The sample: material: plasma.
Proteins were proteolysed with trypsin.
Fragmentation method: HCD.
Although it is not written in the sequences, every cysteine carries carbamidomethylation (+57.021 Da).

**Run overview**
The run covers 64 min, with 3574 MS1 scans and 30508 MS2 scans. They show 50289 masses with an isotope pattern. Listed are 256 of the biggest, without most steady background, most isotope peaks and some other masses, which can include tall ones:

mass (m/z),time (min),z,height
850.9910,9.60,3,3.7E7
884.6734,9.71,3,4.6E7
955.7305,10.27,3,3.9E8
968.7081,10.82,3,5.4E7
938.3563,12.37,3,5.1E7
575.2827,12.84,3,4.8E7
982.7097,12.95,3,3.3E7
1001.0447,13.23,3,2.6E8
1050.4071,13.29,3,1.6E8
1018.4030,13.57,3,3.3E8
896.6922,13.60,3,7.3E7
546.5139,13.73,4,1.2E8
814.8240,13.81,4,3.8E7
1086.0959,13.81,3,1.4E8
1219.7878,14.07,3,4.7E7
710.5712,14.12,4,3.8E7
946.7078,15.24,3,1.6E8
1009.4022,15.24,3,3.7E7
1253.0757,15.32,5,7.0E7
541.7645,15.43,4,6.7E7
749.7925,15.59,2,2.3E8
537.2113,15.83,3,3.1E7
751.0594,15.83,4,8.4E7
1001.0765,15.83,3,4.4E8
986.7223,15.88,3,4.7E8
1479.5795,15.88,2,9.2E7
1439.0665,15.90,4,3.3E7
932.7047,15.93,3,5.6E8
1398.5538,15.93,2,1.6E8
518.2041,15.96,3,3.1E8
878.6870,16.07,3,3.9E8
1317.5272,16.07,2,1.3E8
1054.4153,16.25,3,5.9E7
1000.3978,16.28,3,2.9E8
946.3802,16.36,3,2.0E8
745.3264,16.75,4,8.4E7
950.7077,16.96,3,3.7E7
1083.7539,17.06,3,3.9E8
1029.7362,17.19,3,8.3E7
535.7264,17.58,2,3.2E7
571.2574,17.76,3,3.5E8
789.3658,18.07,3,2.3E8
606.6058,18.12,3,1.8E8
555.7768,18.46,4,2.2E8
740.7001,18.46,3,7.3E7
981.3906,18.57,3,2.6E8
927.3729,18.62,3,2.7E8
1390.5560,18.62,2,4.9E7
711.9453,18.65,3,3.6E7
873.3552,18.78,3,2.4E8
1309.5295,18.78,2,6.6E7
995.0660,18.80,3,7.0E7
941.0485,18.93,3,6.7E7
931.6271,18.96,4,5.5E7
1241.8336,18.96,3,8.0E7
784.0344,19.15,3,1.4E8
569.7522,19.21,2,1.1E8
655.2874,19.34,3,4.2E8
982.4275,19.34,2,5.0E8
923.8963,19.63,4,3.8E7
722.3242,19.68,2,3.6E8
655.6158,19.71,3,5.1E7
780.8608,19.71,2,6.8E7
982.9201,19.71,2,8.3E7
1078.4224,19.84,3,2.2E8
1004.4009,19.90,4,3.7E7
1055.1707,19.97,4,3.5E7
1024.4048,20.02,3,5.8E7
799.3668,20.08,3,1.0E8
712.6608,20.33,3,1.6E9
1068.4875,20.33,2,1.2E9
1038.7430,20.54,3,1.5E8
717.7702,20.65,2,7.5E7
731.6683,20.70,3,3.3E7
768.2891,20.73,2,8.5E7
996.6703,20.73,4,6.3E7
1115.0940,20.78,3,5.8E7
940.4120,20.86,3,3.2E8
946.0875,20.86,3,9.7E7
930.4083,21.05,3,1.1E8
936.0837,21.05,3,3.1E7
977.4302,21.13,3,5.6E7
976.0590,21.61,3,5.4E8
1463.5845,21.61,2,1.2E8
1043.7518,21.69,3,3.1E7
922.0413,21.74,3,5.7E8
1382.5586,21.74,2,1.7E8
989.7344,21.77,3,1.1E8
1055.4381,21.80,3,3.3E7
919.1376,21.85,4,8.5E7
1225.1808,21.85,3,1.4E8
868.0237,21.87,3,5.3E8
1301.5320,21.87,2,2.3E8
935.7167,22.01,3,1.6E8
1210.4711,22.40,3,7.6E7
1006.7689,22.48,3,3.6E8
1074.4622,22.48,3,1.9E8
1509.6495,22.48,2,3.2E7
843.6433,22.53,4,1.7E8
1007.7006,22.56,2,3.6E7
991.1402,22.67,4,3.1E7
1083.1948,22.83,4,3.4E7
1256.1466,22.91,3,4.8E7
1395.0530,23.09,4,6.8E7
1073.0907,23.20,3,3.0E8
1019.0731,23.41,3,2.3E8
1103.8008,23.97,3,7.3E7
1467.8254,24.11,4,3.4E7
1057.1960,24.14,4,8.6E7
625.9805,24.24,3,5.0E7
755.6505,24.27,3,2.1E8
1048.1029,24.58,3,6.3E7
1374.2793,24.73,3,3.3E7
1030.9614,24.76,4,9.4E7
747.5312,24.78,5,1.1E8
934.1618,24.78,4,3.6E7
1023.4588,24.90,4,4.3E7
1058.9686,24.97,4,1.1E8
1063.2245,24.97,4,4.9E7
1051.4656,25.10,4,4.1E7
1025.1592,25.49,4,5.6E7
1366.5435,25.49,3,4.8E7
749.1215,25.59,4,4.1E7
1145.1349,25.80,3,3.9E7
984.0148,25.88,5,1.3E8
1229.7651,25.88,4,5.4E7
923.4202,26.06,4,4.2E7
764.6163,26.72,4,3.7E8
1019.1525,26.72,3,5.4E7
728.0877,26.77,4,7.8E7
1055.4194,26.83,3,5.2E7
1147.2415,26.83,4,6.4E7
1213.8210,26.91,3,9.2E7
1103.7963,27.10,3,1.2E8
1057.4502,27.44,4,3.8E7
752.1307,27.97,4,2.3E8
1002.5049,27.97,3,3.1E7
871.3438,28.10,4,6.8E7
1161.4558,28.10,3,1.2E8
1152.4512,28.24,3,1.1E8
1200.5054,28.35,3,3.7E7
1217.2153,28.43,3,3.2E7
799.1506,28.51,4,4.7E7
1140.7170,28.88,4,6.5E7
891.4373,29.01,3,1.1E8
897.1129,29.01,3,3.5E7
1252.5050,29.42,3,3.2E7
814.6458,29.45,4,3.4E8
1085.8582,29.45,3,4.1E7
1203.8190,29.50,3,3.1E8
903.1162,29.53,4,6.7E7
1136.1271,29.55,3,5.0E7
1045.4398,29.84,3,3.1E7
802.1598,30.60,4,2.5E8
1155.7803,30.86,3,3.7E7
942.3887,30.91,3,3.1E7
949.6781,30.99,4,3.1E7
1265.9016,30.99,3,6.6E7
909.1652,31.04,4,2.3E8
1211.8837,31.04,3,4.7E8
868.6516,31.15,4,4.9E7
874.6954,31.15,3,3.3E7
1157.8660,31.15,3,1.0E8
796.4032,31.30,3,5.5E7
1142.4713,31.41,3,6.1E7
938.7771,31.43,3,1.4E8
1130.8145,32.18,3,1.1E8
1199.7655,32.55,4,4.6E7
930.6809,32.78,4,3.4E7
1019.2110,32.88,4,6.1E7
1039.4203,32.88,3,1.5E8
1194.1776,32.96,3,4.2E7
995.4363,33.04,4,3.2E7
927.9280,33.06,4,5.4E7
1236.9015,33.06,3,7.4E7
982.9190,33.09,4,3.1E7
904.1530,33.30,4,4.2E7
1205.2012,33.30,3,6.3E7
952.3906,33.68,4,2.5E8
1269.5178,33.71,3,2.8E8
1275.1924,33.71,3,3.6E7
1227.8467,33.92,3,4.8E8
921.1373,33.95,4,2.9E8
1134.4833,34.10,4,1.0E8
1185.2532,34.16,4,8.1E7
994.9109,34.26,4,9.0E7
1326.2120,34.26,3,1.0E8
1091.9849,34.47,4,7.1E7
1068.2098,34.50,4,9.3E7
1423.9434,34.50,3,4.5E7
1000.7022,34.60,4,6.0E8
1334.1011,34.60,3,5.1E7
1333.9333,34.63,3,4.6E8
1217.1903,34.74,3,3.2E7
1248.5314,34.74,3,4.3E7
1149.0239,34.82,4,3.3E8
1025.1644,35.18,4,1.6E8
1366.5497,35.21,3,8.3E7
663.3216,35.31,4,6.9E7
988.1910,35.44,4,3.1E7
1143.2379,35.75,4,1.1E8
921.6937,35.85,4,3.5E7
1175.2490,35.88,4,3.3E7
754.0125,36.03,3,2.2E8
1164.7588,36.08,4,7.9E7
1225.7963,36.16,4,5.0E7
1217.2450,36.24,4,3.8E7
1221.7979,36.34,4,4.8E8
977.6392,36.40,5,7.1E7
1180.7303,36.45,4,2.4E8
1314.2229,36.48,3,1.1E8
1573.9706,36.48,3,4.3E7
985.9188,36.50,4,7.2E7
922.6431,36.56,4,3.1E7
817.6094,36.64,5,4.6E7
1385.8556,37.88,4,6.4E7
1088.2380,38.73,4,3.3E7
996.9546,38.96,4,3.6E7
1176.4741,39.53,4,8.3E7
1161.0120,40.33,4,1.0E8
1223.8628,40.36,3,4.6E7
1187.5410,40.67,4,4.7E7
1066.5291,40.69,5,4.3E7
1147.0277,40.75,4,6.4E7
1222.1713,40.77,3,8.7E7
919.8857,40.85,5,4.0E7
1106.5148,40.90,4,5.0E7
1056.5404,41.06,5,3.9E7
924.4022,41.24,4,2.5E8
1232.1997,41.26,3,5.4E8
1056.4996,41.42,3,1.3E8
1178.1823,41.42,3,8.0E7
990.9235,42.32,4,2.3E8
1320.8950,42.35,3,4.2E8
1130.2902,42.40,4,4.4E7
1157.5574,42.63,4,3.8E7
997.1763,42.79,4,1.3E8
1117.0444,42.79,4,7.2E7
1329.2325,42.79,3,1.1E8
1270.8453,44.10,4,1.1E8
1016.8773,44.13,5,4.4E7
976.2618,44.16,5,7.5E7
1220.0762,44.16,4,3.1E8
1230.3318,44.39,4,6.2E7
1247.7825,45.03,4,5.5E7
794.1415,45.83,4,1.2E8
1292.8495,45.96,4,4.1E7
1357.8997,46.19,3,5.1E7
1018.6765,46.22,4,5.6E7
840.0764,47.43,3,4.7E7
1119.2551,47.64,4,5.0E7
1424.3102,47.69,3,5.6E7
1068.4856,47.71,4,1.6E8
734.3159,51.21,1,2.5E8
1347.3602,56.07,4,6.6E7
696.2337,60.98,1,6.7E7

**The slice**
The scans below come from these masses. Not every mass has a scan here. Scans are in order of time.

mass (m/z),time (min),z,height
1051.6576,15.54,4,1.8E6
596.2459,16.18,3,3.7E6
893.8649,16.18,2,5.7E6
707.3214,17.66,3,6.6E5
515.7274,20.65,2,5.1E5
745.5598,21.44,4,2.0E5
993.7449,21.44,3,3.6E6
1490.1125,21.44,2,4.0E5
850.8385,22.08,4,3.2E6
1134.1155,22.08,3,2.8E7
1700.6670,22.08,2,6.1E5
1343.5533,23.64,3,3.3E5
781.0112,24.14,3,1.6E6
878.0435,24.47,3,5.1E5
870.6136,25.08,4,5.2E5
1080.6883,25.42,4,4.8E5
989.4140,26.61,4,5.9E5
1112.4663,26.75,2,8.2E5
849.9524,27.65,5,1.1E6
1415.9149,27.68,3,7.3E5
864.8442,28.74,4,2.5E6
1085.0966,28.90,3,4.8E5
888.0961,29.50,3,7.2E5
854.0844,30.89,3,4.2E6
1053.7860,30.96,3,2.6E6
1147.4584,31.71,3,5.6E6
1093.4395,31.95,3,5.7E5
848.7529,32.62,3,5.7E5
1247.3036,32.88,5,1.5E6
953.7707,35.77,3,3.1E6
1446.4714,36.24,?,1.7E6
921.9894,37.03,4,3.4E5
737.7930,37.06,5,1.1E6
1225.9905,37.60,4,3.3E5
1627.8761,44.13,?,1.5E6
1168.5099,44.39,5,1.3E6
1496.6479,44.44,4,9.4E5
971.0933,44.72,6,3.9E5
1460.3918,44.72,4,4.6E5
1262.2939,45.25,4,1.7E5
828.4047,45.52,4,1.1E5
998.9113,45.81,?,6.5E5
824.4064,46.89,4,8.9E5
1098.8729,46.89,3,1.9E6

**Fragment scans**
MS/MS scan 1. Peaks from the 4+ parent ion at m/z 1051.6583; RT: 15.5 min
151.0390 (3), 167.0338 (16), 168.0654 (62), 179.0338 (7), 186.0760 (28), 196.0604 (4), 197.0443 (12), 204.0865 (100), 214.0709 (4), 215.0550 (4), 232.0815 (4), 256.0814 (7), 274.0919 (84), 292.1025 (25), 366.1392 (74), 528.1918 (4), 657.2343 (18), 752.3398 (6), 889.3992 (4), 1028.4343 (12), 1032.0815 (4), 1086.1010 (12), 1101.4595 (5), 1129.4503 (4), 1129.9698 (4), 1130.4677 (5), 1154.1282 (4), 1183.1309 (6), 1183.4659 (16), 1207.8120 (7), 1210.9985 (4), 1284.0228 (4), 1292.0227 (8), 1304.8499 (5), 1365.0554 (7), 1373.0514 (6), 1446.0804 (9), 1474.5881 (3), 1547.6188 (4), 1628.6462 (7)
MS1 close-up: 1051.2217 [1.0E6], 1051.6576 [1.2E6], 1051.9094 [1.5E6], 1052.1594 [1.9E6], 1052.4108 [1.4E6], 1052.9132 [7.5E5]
Annotated peaks: none
Candidate sequences: no reliable match

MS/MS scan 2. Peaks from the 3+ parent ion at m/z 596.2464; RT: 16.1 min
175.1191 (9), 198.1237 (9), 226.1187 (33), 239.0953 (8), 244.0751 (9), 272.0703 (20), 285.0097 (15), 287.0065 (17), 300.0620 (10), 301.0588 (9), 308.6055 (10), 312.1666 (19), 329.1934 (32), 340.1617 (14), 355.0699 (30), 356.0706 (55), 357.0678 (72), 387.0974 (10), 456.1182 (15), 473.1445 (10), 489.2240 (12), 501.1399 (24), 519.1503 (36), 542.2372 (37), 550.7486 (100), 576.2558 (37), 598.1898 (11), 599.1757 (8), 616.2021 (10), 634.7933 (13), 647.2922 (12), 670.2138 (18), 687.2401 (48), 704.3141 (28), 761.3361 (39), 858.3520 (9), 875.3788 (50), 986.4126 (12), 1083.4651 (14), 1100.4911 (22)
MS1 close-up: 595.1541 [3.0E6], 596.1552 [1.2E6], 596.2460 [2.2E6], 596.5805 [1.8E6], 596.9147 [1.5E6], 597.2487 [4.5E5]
Annotated peaks: y1 (175.1191) | internal PQ-CO (198.1237) | internal PQ (226.1187) | b2-H2O (272.0703) | y3-NH3 (312.1666) | y3 (329.1934) | internal PQN (340.1617) | b3-H2O (387.0974) | y4 (489.2240) | b4-H2O (501.1399) | b4 (519.1503) | y11-NH3^2 (542.2372) | y11^2 (550.7486) | y5 (576.2558) | b5-H2O (598.1898) | b5-NH3 (599.1757) | b5 (616.2021) | y13^2 (634.7933) | y6 (647.2922) | b6-NH3 (670.2138) | b6 (687.2401) | y7 (704.3141) | y8 (761.3361) | y9-NH3 (858.3520) | y9 (875.3788) | y10-NH3 (986.4126) | y11-NH3 (1083.4651) | y11 (1100.4911)
Candidate sequences:
- ECDNPAPQNGGASCPGR - 99%

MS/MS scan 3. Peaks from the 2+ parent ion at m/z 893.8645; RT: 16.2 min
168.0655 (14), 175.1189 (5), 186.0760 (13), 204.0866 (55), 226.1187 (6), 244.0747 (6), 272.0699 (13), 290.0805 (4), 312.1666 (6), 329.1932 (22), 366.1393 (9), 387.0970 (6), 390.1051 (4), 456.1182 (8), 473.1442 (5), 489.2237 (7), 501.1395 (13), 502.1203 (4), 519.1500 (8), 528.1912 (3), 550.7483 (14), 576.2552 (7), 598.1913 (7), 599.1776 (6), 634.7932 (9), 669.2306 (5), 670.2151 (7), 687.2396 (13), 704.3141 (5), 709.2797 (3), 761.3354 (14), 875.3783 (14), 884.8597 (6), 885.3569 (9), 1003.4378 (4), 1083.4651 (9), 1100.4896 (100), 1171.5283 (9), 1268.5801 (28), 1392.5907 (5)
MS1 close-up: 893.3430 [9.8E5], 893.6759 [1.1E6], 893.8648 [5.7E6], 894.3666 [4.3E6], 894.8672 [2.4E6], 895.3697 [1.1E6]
The same neutral mass as scan 2, in a different charge state and at about the same time. Recurring here: scan 2's y4, y5, y7, y8, y9, y11, y11^2 and y13^2.
Annotated peaks: y1 (175.1189) | internal PQ (226.1187) | b2-H2O (272.0699) | b2 (290.0805) | y3-NH3 (312.1666) | y3 (329.1932) | b3-H2O (387.0970) | internal CDN (390.1051) | y4 (489.2237) | b4-H2O (501.1395) | b4-NH3 (502.1203) | b4 (519.1500) | y11^2 (550.7483) | y5 (576.2552) | b5-H2O (598.1913) | b5-NH3 (599.1776) | y13^2 (634.7932) | b6-H2O (669.2306) | b6-NH3 (670.2151) | b6 (687.2396) | y7 (704.3141) | y8 (761.3354) | y9 (875.3783) | precursor-H2O^2 (884.8597) | precursor-NH3^2 (885.3569) | y10 (1003.4378) | y11-NH3 (1083.4651) | y11 (1100.4896) | y12 (1171.5283) | y13 (1268.5801)
Candidate sequences:
- ECDNPAPQNGGASCPGR - 99%

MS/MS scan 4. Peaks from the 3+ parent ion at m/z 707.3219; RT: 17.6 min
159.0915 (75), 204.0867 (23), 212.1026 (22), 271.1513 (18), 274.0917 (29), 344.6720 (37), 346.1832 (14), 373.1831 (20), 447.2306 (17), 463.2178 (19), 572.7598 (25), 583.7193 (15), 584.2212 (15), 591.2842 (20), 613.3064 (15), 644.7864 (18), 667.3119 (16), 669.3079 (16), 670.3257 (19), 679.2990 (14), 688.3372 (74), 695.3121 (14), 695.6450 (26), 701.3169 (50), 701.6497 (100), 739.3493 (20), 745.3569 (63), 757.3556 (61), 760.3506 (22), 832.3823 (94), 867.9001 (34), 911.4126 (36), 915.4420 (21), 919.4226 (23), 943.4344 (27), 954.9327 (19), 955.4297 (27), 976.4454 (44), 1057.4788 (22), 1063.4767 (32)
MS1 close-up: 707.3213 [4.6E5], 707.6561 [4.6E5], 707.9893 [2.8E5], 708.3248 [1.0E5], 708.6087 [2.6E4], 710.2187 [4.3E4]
Annotated peaks: W immonium (159.0915) | internal NP (212.1026) | b2 (271.1513) | y7^2 (344.6720) | y3 (346.1832) | y8^2 (373.1831) | y4 (447.2306) | b9-H2O^2 (463.2178) | b11^2 (572.7598) | y6 (591.2842) | b6 (613.3064) | b13^2 (644.7864) | b7 (670.3257) | b14-H2O^2 (679.2990) | y7 (688.3372) | precursor-H2O^3 (701.3169) | precursor-NH3^3 (701.6497) | b8-H2O (739.3493) | y8 (745.3569) | b8 (757.3556) | y9 (832.3823) | a9 (915.4420) | y10 (919.4226) | b9 (943.4344) | y11 (976.4454) | b10 (1057.4788) | y12 (1063.4767)
Candidate sequences:
- RNPSSAGSWNSGSSGPGSTGNR - 99%

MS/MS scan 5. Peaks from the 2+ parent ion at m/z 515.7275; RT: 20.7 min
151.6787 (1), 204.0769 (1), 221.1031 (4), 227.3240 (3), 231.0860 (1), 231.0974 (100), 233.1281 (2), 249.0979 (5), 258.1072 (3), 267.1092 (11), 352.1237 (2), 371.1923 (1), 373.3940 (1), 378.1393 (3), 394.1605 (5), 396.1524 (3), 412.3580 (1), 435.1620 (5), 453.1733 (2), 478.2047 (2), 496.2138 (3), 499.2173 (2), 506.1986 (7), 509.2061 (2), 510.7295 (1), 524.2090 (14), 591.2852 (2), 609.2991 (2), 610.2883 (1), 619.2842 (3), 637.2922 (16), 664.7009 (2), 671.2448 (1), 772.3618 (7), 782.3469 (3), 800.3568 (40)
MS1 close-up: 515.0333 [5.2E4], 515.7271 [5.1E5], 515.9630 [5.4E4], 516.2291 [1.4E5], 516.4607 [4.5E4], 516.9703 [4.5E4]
Annotated peaks: y2 (231.0974) | b2-H2O (249.0979) | internal EGA (258.1072) | b2 (267.1092) | internal EGAI (371.1923) | b3-H2O (378.1393) | y3 (394.1605) | b3 (396.1524) | b4-H2O (435.1620) | b4 (453.1733) | a5 (496.2138) | b5-H2O (506.1986) | b5 (524.2090) | a6 (609.2991) | b6-H2O (619.2842) | b6 (637.2922) | a7 (772.3618) | b7-H2O (782.3469) | b7 (800.3568)
Candidate sequences:
- EHEGAIYPD - 99%

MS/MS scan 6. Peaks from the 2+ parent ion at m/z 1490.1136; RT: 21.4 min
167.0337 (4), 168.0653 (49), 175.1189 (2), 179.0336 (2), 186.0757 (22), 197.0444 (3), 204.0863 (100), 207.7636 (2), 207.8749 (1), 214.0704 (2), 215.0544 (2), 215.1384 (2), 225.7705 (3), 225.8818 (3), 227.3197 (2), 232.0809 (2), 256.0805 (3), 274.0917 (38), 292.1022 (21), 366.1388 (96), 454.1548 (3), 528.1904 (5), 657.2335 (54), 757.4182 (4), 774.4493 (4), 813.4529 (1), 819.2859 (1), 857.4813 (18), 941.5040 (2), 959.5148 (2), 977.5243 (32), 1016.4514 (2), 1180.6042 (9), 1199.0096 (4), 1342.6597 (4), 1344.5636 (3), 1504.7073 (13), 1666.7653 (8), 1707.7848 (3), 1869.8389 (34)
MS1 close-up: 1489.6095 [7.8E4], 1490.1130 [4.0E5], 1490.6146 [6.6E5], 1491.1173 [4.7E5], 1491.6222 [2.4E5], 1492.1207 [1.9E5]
Annotated peaks: oxonium HexNAc-2H2O (168.0653) | y1 (175.1189) | oxonium HexNAc-H2O (186.0757) | oxonium HexNAc (204.0863) | b2 (215.1384) | oxonium NeuAc-H2O (274.0917) | oxonium NeuAc (292.1022) | oxonium HexHexNAc (366.1388) | oxonium Hex2HexNAc (528.1904) | oxonium HexHexNAcNeuAc (657.2335) | Y0 (774.4493) | Y1 (977.5243) | Y2 (1180.6042) | Y3 (1342.6597) | Y4 (1504.7073) | Y5 (1666.7653)
Candidate sequences:
- TLLN(+2204.77)ASR - 90%

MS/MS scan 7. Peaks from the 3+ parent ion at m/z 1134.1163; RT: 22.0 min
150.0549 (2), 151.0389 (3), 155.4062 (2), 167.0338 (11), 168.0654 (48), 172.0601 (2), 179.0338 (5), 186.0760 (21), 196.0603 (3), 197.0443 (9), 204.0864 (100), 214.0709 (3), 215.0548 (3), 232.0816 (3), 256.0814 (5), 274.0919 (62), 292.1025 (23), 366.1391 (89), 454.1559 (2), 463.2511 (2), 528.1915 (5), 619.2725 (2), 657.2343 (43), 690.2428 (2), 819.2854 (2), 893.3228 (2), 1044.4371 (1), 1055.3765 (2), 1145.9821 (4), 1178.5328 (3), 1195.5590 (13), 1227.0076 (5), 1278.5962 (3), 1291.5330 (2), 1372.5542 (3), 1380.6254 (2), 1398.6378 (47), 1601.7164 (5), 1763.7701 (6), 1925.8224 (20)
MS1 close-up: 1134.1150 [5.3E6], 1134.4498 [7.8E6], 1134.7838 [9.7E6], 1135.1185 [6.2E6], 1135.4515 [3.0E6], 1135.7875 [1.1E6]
Annotated peaks: oxonium HexNAc-2H2O (168.0654) | oxonium HexNAc-H2O (186.0760) | oxonium HexNAc (204.0864) | oxonium NeuAc-H2O (274.0919) | oxonium NeuAc (292.1025) | oxonium HexHexNAc (366.1391) | y4 (463.2511) | oxonium Hex2HexNAc (528.1915) | b5 (619.2725) | oxonium HexHexNAcNeuAc (657.2343) | Y5^2 (1044.4371) | Y0 (1195.5590) | Y1 (1398.6378) | Y2 (1601.7164) | Y3 (1763.7701) | Y4 (1925.8224)
Candidate sequences:
- DIENFN(+2204.77)STQK - 90%

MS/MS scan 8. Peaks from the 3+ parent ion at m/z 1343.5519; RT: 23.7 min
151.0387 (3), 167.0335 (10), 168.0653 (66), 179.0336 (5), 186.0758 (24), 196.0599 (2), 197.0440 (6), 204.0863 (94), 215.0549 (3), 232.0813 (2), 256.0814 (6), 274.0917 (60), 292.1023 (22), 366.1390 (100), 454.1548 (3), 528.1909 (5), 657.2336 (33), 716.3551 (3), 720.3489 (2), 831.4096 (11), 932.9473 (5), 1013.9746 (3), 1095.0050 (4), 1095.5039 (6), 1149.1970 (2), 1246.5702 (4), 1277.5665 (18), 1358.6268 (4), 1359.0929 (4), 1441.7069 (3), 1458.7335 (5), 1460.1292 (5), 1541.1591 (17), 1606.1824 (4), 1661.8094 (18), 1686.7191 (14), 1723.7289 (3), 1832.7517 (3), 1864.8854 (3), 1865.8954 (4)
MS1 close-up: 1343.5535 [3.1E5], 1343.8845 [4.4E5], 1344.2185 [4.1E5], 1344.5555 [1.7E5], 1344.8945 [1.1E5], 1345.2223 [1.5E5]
Annotated peaks: none
Candidate sequences: no reliable match

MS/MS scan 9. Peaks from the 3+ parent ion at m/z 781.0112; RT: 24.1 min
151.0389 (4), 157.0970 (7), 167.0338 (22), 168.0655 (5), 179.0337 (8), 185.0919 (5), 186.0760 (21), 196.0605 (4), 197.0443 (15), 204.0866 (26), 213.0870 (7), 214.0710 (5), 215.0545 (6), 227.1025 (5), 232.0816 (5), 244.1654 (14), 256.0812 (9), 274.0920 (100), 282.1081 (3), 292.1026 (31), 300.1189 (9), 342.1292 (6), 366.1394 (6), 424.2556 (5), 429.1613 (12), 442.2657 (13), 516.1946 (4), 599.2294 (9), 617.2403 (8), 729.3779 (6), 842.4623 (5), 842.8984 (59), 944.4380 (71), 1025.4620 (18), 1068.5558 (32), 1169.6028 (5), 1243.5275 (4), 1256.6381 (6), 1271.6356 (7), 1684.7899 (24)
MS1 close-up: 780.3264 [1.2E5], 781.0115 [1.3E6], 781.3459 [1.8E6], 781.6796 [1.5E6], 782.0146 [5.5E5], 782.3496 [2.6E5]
Annotated peaks: a2 (157.0970) | oxonium HexNAc-2H2O (168.0655) | b2 (185.0919) | oxonium HexNAc-H2O (186.0760) | oxonium HexNAc (204.0866) | internal PD (213.0870) | internal PE (227.1025) | y2 (244.1654) | oxonium NeuAc-H2O (274.0920) | b3-H2O (282.1081) | oxonium NeuAc (292.1026) | b3 (300.1189) | internal PDE (342.1292) | oxonium HexHexNAc (366.1394) | y4-H2O (424.2556) | b4 (429.1613) | y4 (442.2657) | b5 (516.1946) | b6-H2O (599.2294) | b6 (617.2403) | y7 (729.3779) | y8 (842.4623) | Y0^2 (842.8984) | Y1^2 (944.4380) | y10 (1068.5558) | y11 (1169.6028) | b12 (1243.5275) | y12 (1256.6381) | Y0 (1684.7899)
Candidate sequences:
- SPDESTPELSAEPTPK with O-linked sugar of composition HexNAc1Hex1NeuAc1 (+656.228 Da) (unlocalised) - 90%

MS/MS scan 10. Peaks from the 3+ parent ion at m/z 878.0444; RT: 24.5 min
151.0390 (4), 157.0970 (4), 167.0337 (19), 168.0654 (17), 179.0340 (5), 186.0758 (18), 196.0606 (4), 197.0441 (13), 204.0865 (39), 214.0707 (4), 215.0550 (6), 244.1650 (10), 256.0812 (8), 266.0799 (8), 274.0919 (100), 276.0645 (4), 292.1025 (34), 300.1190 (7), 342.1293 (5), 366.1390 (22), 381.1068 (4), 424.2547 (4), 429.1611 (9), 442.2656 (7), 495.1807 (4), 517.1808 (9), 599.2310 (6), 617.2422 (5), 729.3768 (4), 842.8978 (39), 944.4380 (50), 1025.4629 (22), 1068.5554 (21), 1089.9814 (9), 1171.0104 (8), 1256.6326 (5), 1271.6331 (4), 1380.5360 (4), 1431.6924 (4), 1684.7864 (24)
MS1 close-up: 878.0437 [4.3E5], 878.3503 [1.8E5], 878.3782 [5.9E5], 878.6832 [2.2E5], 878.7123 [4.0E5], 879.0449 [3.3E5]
Annotated peaks: a2 (157.0970) | oxonium HexNAc-2H2O (168.0654) | oxonium HexNAc-H2O (186.0758) | oxonium HexNAc (204.0865) | y2 (244.1650) | oxonium NeuAc-H2O (274.0919) | oxonium NeuAc (292.1025) | b3 (300.1190) | internal PDE (342.1293) | oxonium HexHexNAc (366.1390) | y4-H2O (424.2547) | b4 (429.1611) | y4 (442.2656) | b6-H2O (599.2310) | b6 (617.2422) | y7 (729.3768) | Y0^2 (842.8978) | Y1^2 (944.4380) | y10 (1068.5554) | y12 (1256.6326) | Y0 (1684.7864)
Candidate sequences:
- SPDESTPELSAEPTPK and O-linked sugar of composition HexNAc1Hex1NeuAc2 (+947.323 Da), position not fixed by the fragments - 90%

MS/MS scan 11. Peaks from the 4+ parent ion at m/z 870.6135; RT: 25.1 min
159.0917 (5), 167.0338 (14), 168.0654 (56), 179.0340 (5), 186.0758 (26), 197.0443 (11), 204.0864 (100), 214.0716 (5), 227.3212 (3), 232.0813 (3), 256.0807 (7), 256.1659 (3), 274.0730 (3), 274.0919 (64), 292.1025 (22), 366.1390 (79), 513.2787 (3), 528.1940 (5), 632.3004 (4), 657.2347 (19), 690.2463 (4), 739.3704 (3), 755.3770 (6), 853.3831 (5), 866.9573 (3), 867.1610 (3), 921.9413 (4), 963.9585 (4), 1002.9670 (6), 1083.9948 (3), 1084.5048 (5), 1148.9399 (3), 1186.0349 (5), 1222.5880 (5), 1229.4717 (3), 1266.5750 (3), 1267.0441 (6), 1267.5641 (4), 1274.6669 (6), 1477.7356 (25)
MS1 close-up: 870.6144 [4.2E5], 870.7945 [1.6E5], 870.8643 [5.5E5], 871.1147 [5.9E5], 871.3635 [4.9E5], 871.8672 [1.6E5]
Annotated peaks: none
Candidate sequences: no reliable match

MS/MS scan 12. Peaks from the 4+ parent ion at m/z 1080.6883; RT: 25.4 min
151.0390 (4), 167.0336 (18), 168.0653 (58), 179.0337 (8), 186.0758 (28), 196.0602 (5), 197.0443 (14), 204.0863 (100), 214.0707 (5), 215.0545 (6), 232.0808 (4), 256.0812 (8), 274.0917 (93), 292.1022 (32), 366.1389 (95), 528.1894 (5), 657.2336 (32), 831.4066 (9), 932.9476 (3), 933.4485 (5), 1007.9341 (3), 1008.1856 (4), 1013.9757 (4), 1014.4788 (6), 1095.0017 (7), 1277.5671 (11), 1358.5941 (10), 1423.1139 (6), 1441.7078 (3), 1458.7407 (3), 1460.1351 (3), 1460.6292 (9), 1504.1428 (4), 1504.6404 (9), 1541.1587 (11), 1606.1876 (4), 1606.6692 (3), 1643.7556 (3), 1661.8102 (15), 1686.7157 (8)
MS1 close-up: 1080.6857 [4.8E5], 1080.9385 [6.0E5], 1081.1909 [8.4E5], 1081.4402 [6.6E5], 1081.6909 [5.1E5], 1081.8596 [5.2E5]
Annotated peaks: none
Candidate sequences: not identified

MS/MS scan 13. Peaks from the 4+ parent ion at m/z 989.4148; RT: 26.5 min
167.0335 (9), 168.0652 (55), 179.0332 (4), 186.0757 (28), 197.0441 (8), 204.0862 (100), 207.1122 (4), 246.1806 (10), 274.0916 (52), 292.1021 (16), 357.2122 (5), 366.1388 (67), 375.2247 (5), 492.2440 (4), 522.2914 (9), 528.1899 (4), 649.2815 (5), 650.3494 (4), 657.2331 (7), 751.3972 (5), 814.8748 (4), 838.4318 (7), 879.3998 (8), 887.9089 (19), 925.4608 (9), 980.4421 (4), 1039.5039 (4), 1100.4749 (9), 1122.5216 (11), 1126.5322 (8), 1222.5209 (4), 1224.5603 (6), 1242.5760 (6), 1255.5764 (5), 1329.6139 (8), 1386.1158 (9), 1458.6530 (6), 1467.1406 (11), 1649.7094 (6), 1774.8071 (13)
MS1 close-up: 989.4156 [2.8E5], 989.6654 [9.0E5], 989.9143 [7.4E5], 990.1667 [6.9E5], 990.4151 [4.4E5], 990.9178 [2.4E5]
Annotated peaks: none
Candidate sequences: unidentified

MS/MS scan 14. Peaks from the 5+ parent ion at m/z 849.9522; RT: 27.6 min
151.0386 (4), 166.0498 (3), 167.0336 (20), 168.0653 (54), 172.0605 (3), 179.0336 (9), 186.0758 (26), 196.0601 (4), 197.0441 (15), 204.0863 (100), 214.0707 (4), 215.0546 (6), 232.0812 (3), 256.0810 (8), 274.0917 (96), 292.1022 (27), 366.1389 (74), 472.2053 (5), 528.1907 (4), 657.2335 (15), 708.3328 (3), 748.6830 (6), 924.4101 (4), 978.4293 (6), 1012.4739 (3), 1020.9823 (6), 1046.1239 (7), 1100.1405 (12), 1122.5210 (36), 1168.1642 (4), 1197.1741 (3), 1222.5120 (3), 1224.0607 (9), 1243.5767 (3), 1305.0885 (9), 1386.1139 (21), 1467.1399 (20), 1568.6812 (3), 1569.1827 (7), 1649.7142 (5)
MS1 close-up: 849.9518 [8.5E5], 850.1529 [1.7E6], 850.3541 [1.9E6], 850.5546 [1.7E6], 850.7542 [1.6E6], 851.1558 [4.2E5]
Annotated peaks: none
Candidate sequences: unidentified

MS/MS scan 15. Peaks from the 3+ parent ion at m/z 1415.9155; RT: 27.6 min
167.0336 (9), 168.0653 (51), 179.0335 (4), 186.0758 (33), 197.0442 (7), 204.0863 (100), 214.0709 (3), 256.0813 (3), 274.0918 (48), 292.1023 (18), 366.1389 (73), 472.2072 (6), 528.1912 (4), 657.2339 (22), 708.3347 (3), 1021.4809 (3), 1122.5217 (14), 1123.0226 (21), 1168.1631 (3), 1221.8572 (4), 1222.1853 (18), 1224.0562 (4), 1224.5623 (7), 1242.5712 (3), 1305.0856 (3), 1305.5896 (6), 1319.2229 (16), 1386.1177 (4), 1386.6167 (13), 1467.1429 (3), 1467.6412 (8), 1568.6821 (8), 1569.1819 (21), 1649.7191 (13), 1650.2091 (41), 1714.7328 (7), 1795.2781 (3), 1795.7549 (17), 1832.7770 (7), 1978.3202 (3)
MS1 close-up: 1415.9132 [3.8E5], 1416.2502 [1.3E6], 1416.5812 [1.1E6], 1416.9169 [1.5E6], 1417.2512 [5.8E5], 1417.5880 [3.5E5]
Annotated peaks: none
Candidate sequences: unknown

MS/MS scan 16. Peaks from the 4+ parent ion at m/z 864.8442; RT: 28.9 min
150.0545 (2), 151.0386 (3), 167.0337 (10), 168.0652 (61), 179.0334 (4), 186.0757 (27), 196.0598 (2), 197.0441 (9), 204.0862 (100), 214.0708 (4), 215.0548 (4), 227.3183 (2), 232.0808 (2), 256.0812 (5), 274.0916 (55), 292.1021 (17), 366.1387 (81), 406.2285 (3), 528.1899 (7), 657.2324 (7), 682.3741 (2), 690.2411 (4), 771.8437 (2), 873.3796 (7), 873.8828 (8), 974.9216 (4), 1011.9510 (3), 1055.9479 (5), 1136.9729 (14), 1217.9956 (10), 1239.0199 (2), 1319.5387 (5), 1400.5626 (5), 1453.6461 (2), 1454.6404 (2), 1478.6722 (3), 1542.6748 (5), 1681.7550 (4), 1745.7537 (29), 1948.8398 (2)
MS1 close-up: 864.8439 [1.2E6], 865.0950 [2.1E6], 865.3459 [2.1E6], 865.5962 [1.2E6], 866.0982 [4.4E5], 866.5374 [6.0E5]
Annotated peaks: none
Candidate sequences: unidentified

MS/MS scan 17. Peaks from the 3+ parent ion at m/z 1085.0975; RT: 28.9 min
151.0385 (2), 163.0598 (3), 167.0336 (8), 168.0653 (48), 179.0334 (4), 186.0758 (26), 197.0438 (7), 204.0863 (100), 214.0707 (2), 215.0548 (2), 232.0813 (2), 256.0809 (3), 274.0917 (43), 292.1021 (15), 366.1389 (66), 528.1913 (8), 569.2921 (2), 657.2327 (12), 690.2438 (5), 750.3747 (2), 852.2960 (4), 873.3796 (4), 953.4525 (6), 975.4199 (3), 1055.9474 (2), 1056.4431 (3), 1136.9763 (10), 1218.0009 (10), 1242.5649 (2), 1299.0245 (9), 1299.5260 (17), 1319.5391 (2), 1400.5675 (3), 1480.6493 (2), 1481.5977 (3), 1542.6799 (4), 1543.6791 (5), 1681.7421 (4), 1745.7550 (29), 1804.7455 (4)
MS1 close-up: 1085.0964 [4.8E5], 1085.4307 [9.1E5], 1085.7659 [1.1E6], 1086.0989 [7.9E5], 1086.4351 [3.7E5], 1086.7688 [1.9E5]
Annotated peaks: none
Candidate sequences: not identified

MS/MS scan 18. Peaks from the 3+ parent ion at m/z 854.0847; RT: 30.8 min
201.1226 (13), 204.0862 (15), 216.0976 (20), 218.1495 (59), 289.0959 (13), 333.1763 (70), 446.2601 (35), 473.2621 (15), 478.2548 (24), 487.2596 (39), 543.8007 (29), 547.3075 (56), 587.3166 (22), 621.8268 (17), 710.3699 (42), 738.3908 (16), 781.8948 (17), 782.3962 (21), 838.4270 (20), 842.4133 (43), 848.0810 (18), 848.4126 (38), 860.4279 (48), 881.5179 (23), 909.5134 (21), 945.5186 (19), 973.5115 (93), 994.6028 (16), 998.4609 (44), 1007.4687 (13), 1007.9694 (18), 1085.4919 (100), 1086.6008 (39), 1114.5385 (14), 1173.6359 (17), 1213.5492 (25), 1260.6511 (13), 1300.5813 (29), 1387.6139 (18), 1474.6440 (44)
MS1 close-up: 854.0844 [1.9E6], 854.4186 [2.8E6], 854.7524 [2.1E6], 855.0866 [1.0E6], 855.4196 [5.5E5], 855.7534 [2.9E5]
Annotated peaks: y2-NH3 (201.1226) | internal SQ (216.0976) | y2 (218.1495) | internal CQ (289.0959) | y3 (333.1763) | y4 (446.2601) | b9-H2O^2 (478.2548) | b9^2 (487.2596) | b10^2 (543.8007) | y5 (547.3075) | b11^2 (587.3166) | b12-H2O^2 (621.8268) | y6 (710.3699) | b15^2 (781.8948) | b15^2 iso1 (782.3962) | y7 (838.4270) | b8-H2O (842.4133) | precursor-H2O^3 (848.0810) | precursor-NH3^3 (848.4126) | b8 (860.4279) | b9-CH4SO (909.5134) | a9 (945.5186) | b9 (973.5115) | y8 (998.4609) | b18^2 (1007.4687) | b18^2 iso1 (1007.9694) | y9 (1085.4919) | b10 (1086.6008) | b20^2 (1114.5385) | b11 (1173.6359) | y10 (1213.5492) | b12 (1260.6511) | y11 (1300.5813) | y12 (1387.6139) | y13 (1474.6440)
Candidate sequences:
- GM(+15.99)TRPLSTLISSSQSCQYTLDAK - 99%

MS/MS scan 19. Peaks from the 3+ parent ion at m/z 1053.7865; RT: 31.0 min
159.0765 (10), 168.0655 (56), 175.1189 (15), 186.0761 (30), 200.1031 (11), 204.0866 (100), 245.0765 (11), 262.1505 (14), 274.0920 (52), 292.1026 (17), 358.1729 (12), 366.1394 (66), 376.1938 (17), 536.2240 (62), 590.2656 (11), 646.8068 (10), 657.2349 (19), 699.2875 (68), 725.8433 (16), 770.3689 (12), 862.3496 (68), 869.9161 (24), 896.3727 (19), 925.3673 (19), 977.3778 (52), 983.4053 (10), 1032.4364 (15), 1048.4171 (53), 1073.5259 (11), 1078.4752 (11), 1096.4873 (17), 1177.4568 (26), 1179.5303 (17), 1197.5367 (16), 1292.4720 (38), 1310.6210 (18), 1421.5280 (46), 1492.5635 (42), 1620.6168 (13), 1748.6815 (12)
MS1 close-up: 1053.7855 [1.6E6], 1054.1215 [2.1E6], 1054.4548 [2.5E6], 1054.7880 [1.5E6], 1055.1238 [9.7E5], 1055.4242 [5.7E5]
Annotated peaks: internal AS (159.0765) | y1 (175.1189) | internal AQ (200.1031) | internal ED (245.0765) | y2 (262.1505) | internal TGAQ (358.1729) | y3 (376.1938) | y4 (536.2240) | y5 (699.2875) | y6 (862.3496) | b10 (896.3727) | y16^2 (925.3673) | y7 (977.3778) | b11 (983.4053) | y18^2 (1032.4364) | y8 (1048.4171) | b12-H2O (1078.4752) | b12 (1096.4873) | y9 (1177.4568) | b13-H2O (1179.5303) | b13 (1197.5367) | y10 (1292.4720) | b14 (1310.6210) | y11 (1421.5280) | y12 (1492.5635) | y13 (1620.6168) | y15 (1748.6815)
Candidate sequences:
- FSGSSSGNTASLTITGAQAEDEADYYCNSR - 99%

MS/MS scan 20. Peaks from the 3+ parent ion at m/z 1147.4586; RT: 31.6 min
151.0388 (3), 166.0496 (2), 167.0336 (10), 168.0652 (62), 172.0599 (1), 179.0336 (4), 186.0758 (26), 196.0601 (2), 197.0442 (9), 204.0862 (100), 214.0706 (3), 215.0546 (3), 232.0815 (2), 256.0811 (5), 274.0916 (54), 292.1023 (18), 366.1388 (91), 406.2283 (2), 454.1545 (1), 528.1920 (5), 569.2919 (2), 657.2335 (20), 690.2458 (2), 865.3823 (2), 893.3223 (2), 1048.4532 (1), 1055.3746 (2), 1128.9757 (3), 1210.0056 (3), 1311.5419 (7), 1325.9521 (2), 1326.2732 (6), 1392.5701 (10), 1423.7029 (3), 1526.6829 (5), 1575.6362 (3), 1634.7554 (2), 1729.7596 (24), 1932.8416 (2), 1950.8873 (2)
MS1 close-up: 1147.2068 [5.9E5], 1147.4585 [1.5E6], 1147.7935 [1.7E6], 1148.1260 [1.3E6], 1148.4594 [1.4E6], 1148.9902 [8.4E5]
Annotated peaks: none
Candidate sequences: no reliable match

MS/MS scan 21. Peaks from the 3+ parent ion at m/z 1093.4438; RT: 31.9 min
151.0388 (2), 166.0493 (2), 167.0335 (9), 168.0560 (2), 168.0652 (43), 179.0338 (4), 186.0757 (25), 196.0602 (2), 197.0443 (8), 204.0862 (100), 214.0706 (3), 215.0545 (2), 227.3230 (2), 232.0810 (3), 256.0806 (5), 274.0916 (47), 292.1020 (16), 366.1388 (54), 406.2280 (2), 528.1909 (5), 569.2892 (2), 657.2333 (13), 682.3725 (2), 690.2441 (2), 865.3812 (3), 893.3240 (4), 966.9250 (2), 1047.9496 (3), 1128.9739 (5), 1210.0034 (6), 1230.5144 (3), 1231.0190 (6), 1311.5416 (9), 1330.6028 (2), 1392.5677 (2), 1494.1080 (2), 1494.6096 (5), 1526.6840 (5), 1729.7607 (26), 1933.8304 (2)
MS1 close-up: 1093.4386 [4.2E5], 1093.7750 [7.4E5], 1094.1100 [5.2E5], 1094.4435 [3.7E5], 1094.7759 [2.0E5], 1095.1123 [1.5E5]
Annotated peaks: oxonium HexNAc-2H2O (168.0652) | oxonium HexNAc-H2O (186.0757) | oxonium HexNAc (204.0862) | oxonium NeuAc-H2O (274.0916) | oxonium NeuAc (292.1020) | oxonium HexHexNAc (366.1388) | y4 (406.2280) | oxonium Hex2HexNAc (528.1909) | y5 (569.2892) | oxonium HexHexNAcNeuAc (657.2333) | y6 (682.3725) | Y1^2 (865.3812) | Y2^2 (966.9250) | Y3^2 (1047.9496) | Y4^2 (1128.9739) | Y5^2 (1210.0034) | Y0 (1526.6840) | Y1 (1729.7607)
Candidate sequences:
- YDFN(+1751.62)SSMLYSTAK - 90%

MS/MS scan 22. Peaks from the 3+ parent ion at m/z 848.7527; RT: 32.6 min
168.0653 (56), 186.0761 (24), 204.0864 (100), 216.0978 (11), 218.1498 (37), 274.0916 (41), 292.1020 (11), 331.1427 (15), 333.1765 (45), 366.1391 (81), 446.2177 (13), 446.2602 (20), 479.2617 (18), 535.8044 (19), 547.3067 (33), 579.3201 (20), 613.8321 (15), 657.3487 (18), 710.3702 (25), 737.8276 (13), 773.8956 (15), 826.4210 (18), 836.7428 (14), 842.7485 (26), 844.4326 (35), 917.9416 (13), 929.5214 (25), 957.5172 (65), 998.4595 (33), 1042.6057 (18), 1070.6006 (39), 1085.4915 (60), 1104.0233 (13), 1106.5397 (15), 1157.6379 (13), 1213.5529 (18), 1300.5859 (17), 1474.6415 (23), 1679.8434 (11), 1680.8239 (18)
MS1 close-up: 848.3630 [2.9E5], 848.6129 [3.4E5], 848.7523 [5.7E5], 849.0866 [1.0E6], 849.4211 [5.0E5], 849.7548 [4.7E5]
Against scan 18, the neutral mass is about 16.00 Da lighter. The peaks in common include that scan's y4, y5, y6, y8, y9, y10, y11 and y13. Shifted by that mass, divided by the ion's charge: scan 18's b8 to 844.4326, b9 to 957.5172, b9^2 to 479.2617, b10 to 1070.6006, b10^2 to 535.8044.
Annotated peaks: internal SQ (216.0978) | y2 (218.1498) | y3 (333.1765) | b4 (446.2177) | y4 (446.2602) | b9^2 (479.2617) | b10^2 (535.8044) | y5 (547.3067) | b11^2 (579.3201) | b12-H2O^2 (613.8321) | b13-H2O^2 (657.3487) | y6 (710.3702) | y13^2 (737.8276) | b15^2 (773.8956) | b8-H2O (826.4210) | precursor-H2O^3 (842.7485) | b8 (844.4326) | b17^2 (917.9416) | a9 (929.5214) | b9 (957.5172) | y8 (998.4595) | a10 (1042.6057) | b10 (1070.6006) | y9 (1085.4915) | b20^2 (1106.5397) | b11 (1157.6379) | y10 (1213.5529) | y11 (1300.5859) | y13 (1474.6415)
Candidate sequences:
- GMTRPLSTLISSSQSCQYTLDAK - 99%

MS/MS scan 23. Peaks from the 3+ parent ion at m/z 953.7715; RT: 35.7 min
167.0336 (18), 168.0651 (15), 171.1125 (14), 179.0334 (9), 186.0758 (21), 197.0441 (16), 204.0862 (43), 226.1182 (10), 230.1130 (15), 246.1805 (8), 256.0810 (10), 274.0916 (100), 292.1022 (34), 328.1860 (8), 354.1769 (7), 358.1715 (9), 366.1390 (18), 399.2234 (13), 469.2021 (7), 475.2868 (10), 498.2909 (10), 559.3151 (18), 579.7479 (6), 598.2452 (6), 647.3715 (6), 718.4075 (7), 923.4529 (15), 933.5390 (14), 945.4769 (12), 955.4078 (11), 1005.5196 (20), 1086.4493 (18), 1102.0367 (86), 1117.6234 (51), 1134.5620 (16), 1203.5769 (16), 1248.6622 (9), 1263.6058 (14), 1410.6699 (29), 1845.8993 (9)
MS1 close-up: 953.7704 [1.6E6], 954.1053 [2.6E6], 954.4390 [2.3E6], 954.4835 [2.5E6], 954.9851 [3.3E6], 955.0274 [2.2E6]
Annotated peaks: y2 (246.1805) | b3-H2O (358.1715) | y4 (475.2868) | y10^2 (559.3151) | y6-NH3 (718.4075) | y8 (933.5390) | y10 (1117.6234) | y11 (1248.6622)
Candidate sequences:
- FEVQGT(+79.97)QQP(+15.99)QQDEMPSPTFLTQVK - 55%
- FEVQGT(+79.97)QQPQQDEM(+15.99)PSPTFLTQVK - 5%

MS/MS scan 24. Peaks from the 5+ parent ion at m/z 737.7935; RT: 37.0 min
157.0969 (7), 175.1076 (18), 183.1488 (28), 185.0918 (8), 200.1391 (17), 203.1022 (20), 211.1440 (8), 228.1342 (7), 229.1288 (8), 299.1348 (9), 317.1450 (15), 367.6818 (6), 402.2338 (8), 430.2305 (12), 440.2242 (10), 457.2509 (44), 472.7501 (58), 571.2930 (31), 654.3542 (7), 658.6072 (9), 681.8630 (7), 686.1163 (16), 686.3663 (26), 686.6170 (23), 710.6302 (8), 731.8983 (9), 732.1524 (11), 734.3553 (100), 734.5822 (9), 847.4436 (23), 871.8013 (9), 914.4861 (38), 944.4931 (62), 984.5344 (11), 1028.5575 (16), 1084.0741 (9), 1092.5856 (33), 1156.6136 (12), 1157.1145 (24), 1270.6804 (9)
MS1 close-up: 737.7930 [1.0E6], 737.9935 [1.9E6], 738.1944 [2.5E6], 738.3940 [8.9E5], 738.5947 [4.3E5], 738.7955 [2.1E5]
Annotated peaks: a2 (175.1076) | internal PI-CO (183.1488) | b2-H2O (185.0918) | internal NI-CO (200.1391) | b2 (203.1022) | internal PI (211.1440) | internal NI (228.1342) | y4^2 (229.1288) | b3-H2O (299.1348) | b3 (317.1450) | y6^2 (367.6818) | a4 (402.2338) | b4 (430.2305) | y4-NH3 (440.2242) | y4 (457.2509) | y8^2 (472.7501) | y5 (571.2930) | y6 (734.3553) | y7 (847.4436) | b23^3 (871.8013) | b24^3 (914.4861) | y8 (944.4931) | b26^3 (984.5344)
Candidate sequences:
- TTNIQGINLLFSSRRGHLFLQTDQPIYNPGQR - 90%

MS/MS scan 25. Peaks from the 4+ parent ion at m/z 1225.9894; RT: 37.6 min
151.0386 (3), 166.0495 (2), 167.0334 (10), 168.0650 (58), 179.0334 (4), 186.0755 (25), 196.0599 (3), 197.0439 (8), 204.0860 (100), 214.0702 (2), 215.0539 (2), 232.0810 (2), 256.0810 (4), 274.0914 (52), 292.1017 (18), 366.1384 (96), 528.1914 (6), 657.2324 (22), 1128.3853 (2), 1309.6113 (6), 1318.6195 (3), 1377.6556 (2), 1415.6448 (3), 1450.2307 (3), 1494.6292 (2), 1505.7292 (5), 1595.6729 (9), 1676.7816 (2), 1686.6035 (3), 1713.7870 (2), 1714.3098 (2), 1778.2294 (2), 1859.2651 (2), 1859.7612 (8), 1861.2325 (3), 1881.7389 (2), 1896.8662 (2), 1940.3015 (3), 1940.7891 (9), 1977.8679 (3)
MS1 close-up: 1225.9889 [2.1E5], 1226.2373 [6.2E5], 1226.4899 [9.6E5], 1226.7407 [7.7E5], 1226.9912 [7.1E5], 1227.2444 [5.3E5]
Annotated peaks: none
Candidate sequences: unidentified

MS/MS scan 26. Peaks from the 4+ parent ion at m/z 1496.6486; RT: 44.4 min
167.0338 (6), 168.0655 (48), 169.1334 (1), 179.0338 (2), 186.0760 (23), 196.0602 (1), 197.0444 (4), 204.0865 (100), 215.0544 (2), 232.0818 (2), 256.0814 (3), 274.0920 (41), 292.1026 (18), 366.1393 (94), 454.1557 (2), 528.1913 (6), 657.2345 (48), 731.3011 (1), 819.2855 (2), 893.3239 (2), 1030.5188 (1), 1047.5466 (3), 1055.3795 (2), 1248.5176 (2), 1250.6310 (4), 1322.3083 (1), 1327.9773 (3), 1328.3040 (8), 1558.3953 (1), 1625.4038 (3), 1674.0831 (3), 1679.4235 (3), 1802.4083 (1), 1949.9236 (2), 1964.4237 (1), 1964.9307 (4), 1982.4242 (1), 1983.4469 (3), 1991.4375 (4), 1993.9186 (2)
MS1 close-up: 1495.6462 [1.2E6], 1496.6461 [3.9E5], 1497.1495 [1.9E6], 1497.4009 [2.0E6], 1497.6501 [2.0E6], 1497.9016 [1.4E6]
Annotated peaks: none
Candidate sequences: not identified

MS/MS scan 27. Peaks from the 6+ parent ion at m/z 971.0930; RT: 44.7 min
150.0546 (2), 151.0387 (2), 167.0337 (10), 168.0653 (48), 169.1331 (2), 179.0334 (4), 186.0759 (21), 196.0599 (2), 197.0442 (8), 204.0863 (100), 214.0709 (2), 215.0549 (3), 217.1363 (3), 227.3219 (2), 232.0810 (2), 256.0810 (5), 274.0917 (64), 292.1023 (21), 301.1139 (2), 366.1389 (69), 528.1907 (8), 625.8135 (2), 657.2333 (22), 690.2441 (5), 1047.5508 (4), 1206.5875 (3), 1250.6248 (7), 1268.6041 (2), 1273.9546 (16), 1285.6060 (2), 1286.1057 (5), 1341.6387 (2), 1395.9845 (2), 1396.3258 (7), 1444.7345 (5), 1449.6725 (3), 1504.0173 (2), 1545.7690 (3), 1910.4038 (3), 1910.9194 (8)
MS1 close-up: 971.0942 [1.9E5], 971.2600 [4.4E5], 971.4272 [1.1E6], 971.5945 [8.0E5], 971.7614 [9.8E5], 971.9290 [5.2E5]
Annotated peaks: none
Candidate sequences: unidentified

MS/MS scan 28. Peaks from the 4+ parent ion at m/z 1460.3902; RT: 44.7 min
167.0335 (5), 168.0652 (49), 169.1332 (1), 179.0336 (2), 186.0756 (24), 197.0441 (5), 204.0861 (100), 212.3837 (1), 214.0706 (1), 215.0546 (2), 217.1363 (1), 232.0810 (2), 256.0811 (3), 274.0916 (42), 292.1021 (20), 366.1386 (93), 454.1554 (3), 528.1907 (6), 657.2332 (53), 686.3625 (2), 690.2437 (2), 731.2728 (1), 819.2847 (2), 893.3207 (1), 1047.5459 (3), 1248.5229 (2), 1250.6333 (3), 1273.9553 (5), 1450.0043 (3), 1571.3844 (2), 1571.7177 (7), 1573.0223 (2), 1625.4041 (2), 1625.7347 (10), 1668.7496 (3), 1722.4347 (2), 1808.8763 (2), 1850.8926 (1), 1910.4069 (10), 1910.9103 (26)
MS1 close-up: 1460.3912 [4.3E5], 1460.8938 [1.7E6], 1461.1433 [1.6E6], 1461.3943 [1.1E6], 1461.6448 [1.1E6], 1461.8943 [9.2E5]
Annotated peaks: none
Candidate sequences: no reliable match

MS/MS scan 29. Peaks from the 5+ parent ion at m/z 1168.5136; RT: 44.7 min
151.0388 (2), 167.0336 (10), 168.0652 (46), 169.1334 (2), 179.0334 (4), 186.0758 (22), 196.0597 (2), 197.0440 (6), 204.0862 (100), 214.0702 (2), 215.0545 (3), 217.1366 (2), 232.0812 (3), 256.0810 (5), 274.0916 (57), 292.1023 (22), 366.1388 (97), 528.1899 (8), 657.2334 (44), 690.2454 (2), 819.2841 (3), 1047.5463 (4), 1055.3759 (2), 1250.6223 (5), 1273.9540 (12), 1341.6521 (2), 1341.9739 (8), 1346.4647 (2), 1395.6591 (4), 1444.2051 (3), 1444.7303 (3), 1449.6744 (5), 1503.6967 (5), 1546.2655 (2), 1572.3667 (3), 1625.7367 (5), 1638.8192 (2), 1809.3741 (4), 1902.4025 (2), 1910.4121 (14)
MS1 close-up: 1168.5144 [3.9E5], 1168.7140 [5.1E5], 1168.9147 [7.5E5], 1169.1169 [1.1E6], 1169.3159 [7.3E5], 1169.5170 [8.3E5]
Annotated peaks: none
Candidate sequences: no reliable match

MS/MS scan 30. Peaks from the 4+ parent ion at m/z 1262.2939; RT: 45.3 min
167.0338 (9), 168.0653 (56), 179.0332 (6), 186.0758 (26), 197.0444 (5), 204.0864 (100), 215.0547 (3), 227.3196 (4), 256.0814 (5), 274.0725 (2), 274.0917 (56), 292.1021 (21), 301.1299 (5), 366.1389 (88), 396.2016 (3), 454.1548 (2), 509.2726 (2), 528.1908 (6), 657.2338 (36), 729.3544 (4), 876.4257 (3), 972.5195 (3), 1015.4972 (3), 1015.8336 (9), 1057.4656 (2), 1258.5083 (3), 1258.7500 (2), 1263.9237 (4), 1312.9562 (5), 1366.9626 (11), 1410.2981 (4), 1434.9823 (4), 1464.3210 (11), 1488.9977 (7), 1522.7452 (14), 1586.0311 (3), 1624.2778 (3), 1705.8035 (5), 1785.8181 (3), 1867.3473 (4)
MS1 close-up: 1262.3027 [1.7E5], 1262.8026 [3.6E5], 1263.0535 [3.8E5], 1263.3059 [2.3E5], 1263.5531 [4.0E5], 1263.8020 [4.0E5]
Annotated peaks: none
Candidate sequences: not identified

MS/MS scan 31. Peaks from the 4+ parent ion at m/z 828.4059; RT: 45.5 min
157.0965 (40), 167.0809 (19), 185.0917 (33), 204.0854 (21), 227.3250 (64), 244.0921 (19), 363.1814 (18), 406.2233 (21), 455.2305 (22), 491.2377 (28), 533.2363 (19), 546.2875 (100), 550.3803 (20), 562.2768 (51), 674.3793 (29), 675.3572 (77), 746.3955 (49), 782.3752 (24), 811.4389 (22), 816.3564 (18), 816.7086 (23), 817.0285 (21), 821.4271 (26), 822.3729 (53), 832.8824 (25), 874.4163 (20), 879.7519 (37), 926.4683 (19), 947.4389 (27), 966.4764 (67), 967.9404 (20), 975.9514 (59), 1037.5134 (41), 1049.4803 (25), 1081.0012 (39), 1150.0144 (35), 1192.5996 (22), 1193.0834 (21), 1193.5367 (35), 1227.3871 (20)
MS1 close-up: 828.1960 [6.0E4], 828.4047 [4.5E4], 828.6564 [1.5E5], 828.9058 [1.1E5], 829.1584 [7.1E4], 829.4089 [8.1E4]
Annotated peaks: b3 (244.0921) | y3 (363.1814) | y8^2 (455.2305) | y4 (491.2377) | y5 (562.2768) | y6 (675.3572) | y7 (746.3955) | y9 (966.4764) | y10 (1037.5134) | b19^2 (1081.0012)
Candidate sequences:
- AGDFLEANYM(+15.99)NLQRSYTVAIAGYALAQMGR - 90%

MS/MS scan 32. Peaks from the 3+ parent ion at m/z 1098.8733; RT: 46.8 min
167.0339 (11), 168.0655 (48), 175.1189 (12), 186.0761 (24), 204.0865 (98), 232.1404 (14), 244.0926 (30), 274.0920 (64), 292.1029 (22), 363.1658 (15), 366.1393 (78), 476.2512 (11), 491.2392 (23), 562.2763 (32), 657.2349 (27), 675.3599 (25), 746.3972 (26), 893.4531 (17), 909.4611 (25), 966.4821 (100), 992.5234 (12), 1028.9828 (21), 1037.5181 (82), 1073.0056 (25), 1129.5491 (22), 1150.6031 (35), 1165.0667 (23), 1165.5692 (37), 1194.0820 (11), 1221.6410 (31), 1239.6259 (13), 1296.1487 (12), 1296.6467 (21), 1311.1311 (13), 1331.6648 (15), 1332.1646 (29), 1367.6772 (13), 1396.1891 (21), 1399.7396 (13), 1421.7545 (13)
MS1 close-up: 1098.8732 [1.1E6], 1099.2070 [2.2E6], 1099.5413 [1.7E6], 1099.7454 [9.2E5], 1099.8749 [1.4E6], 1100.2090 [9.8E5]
Relative to scan 31, the neutral mass is about 16.00 Da lighter. Shared peaks include that scan's b3, y4, y5, y6, y7, y9 and y10. Shifted by that mass, divided by the ion's charge: that scan's b19^2 to 1073.0056.
Annotated peaks: y1 (175.1189) | y2 (232.1404) | b3 (244.0926) | internal AGYA (363.1658) | y4 (491.2392) | y5 (562.2763) | y6 (675.3599) | y7 (746.3972) | y8 (909.4611) | y9 (966.4821) | b18-NH3^2 (1028.9828) | y10 (1037.5181) | b19^2 (1073.0056) | b20^2 (1129.5491) | y11 (1150.6031) | b21^2 (1165.0667) | b21^2 iso1 (1165.5692) | y12 (1221.6410) | y23^2 (1296.1487) | y23^2 iso1 (1296.6467) | y24^2 (1331.6648) | y24^2 iso1 (1332.1646) | y25^2 (1396.1891) | y14 (1421.7545)
Candidate sequences:
- AGDFLEANYMNLQRSYTVAIAGYALAQMGR - 99%

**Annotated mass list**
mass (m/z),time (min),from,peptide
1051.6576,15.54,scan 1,no label
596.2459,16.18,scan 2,ECDNPAPQNGGASCPGR
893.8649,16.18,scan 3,ECDNPAPQNGGASCPGR
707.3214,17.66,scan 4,RNPSSAGSWNSGSSGPGSTGNR
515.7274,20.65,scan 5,EHEGAIYPD
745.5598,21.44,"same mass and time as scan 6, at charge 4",TLLN(+2204.77)ASR
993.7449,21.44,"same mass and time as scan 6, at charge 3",TLLN(+2204.77)ASR
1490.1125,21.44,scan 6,TLLN(+2204.77)ASR
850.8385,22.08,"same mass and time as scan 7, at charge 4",DIENFN(+2204.77)STQK
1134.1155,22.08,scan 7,DIENFN(+2204.77)STQK
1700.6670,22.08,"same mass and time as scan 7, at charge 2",DIENFN(+2204.77)STQK
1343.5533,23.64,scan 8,no label
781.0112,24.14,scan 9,SPDESTPELSAEPTPK with O-linked sugar of composition HexNAc1Hex1NeuAc1 (+656.228 Da) (unlocalised)
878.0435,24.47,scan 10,SPDESTPELSAEPTPK + O-linked sugar of composition HexNAc1Hex1NeuAc2 (+947.323 Da) (site open)
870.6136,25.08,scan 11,no label
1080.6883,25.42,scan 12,no label
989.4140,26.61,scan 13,no label
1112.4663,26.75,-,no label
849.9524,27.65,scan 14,no label
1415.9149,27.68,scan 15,no label
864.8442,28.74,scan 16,no label
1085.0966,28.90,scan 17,no label
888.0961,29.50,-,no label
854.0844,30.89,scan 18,GM(+15.99)TRPLSTLISSSQSCQYTLDAK
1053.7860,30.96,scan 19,FSGSSSGNTASLTITGAQAEDEADYYCNSR
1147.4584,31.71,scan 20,no label
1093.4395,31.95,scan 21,YDFN(+1751.62)SSMLYSTAK
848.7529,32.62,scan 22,GMTRPLSTLISSSQSCQYTLDAK
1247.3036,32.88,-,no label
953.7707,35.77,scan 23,FEVQGT(+79.97)QQP(+15.99)QQDEMPSPTFLTQVK (uncertain)
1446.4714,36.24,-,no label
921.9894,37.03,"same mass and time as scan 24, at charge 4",TTNIQGINLLFSSRRGHLFLQTDQPIYNPGQR
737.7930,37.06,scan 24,TTNIQGINLLFSSRRGHLFLQTDQPIYNPGQR
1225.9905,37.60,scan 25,no label
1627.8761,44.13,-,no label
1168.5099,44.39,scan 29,no label
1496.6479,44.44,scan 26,no label
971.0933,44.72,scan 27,no label
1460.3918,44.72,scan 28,no label
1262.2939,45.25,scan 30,no label
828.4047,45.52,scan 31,AGDFLEANYM(+15.99)NLQRSYTVAIAGYALAQMGR
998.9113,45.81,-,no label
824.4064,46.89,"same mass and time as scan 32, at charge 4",AGDFLEANYMNLQRSYTVAIAGYALAQMGR
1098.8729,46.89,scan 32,AGDFLEANYMNLQRSYTVAIAGYALAQMGR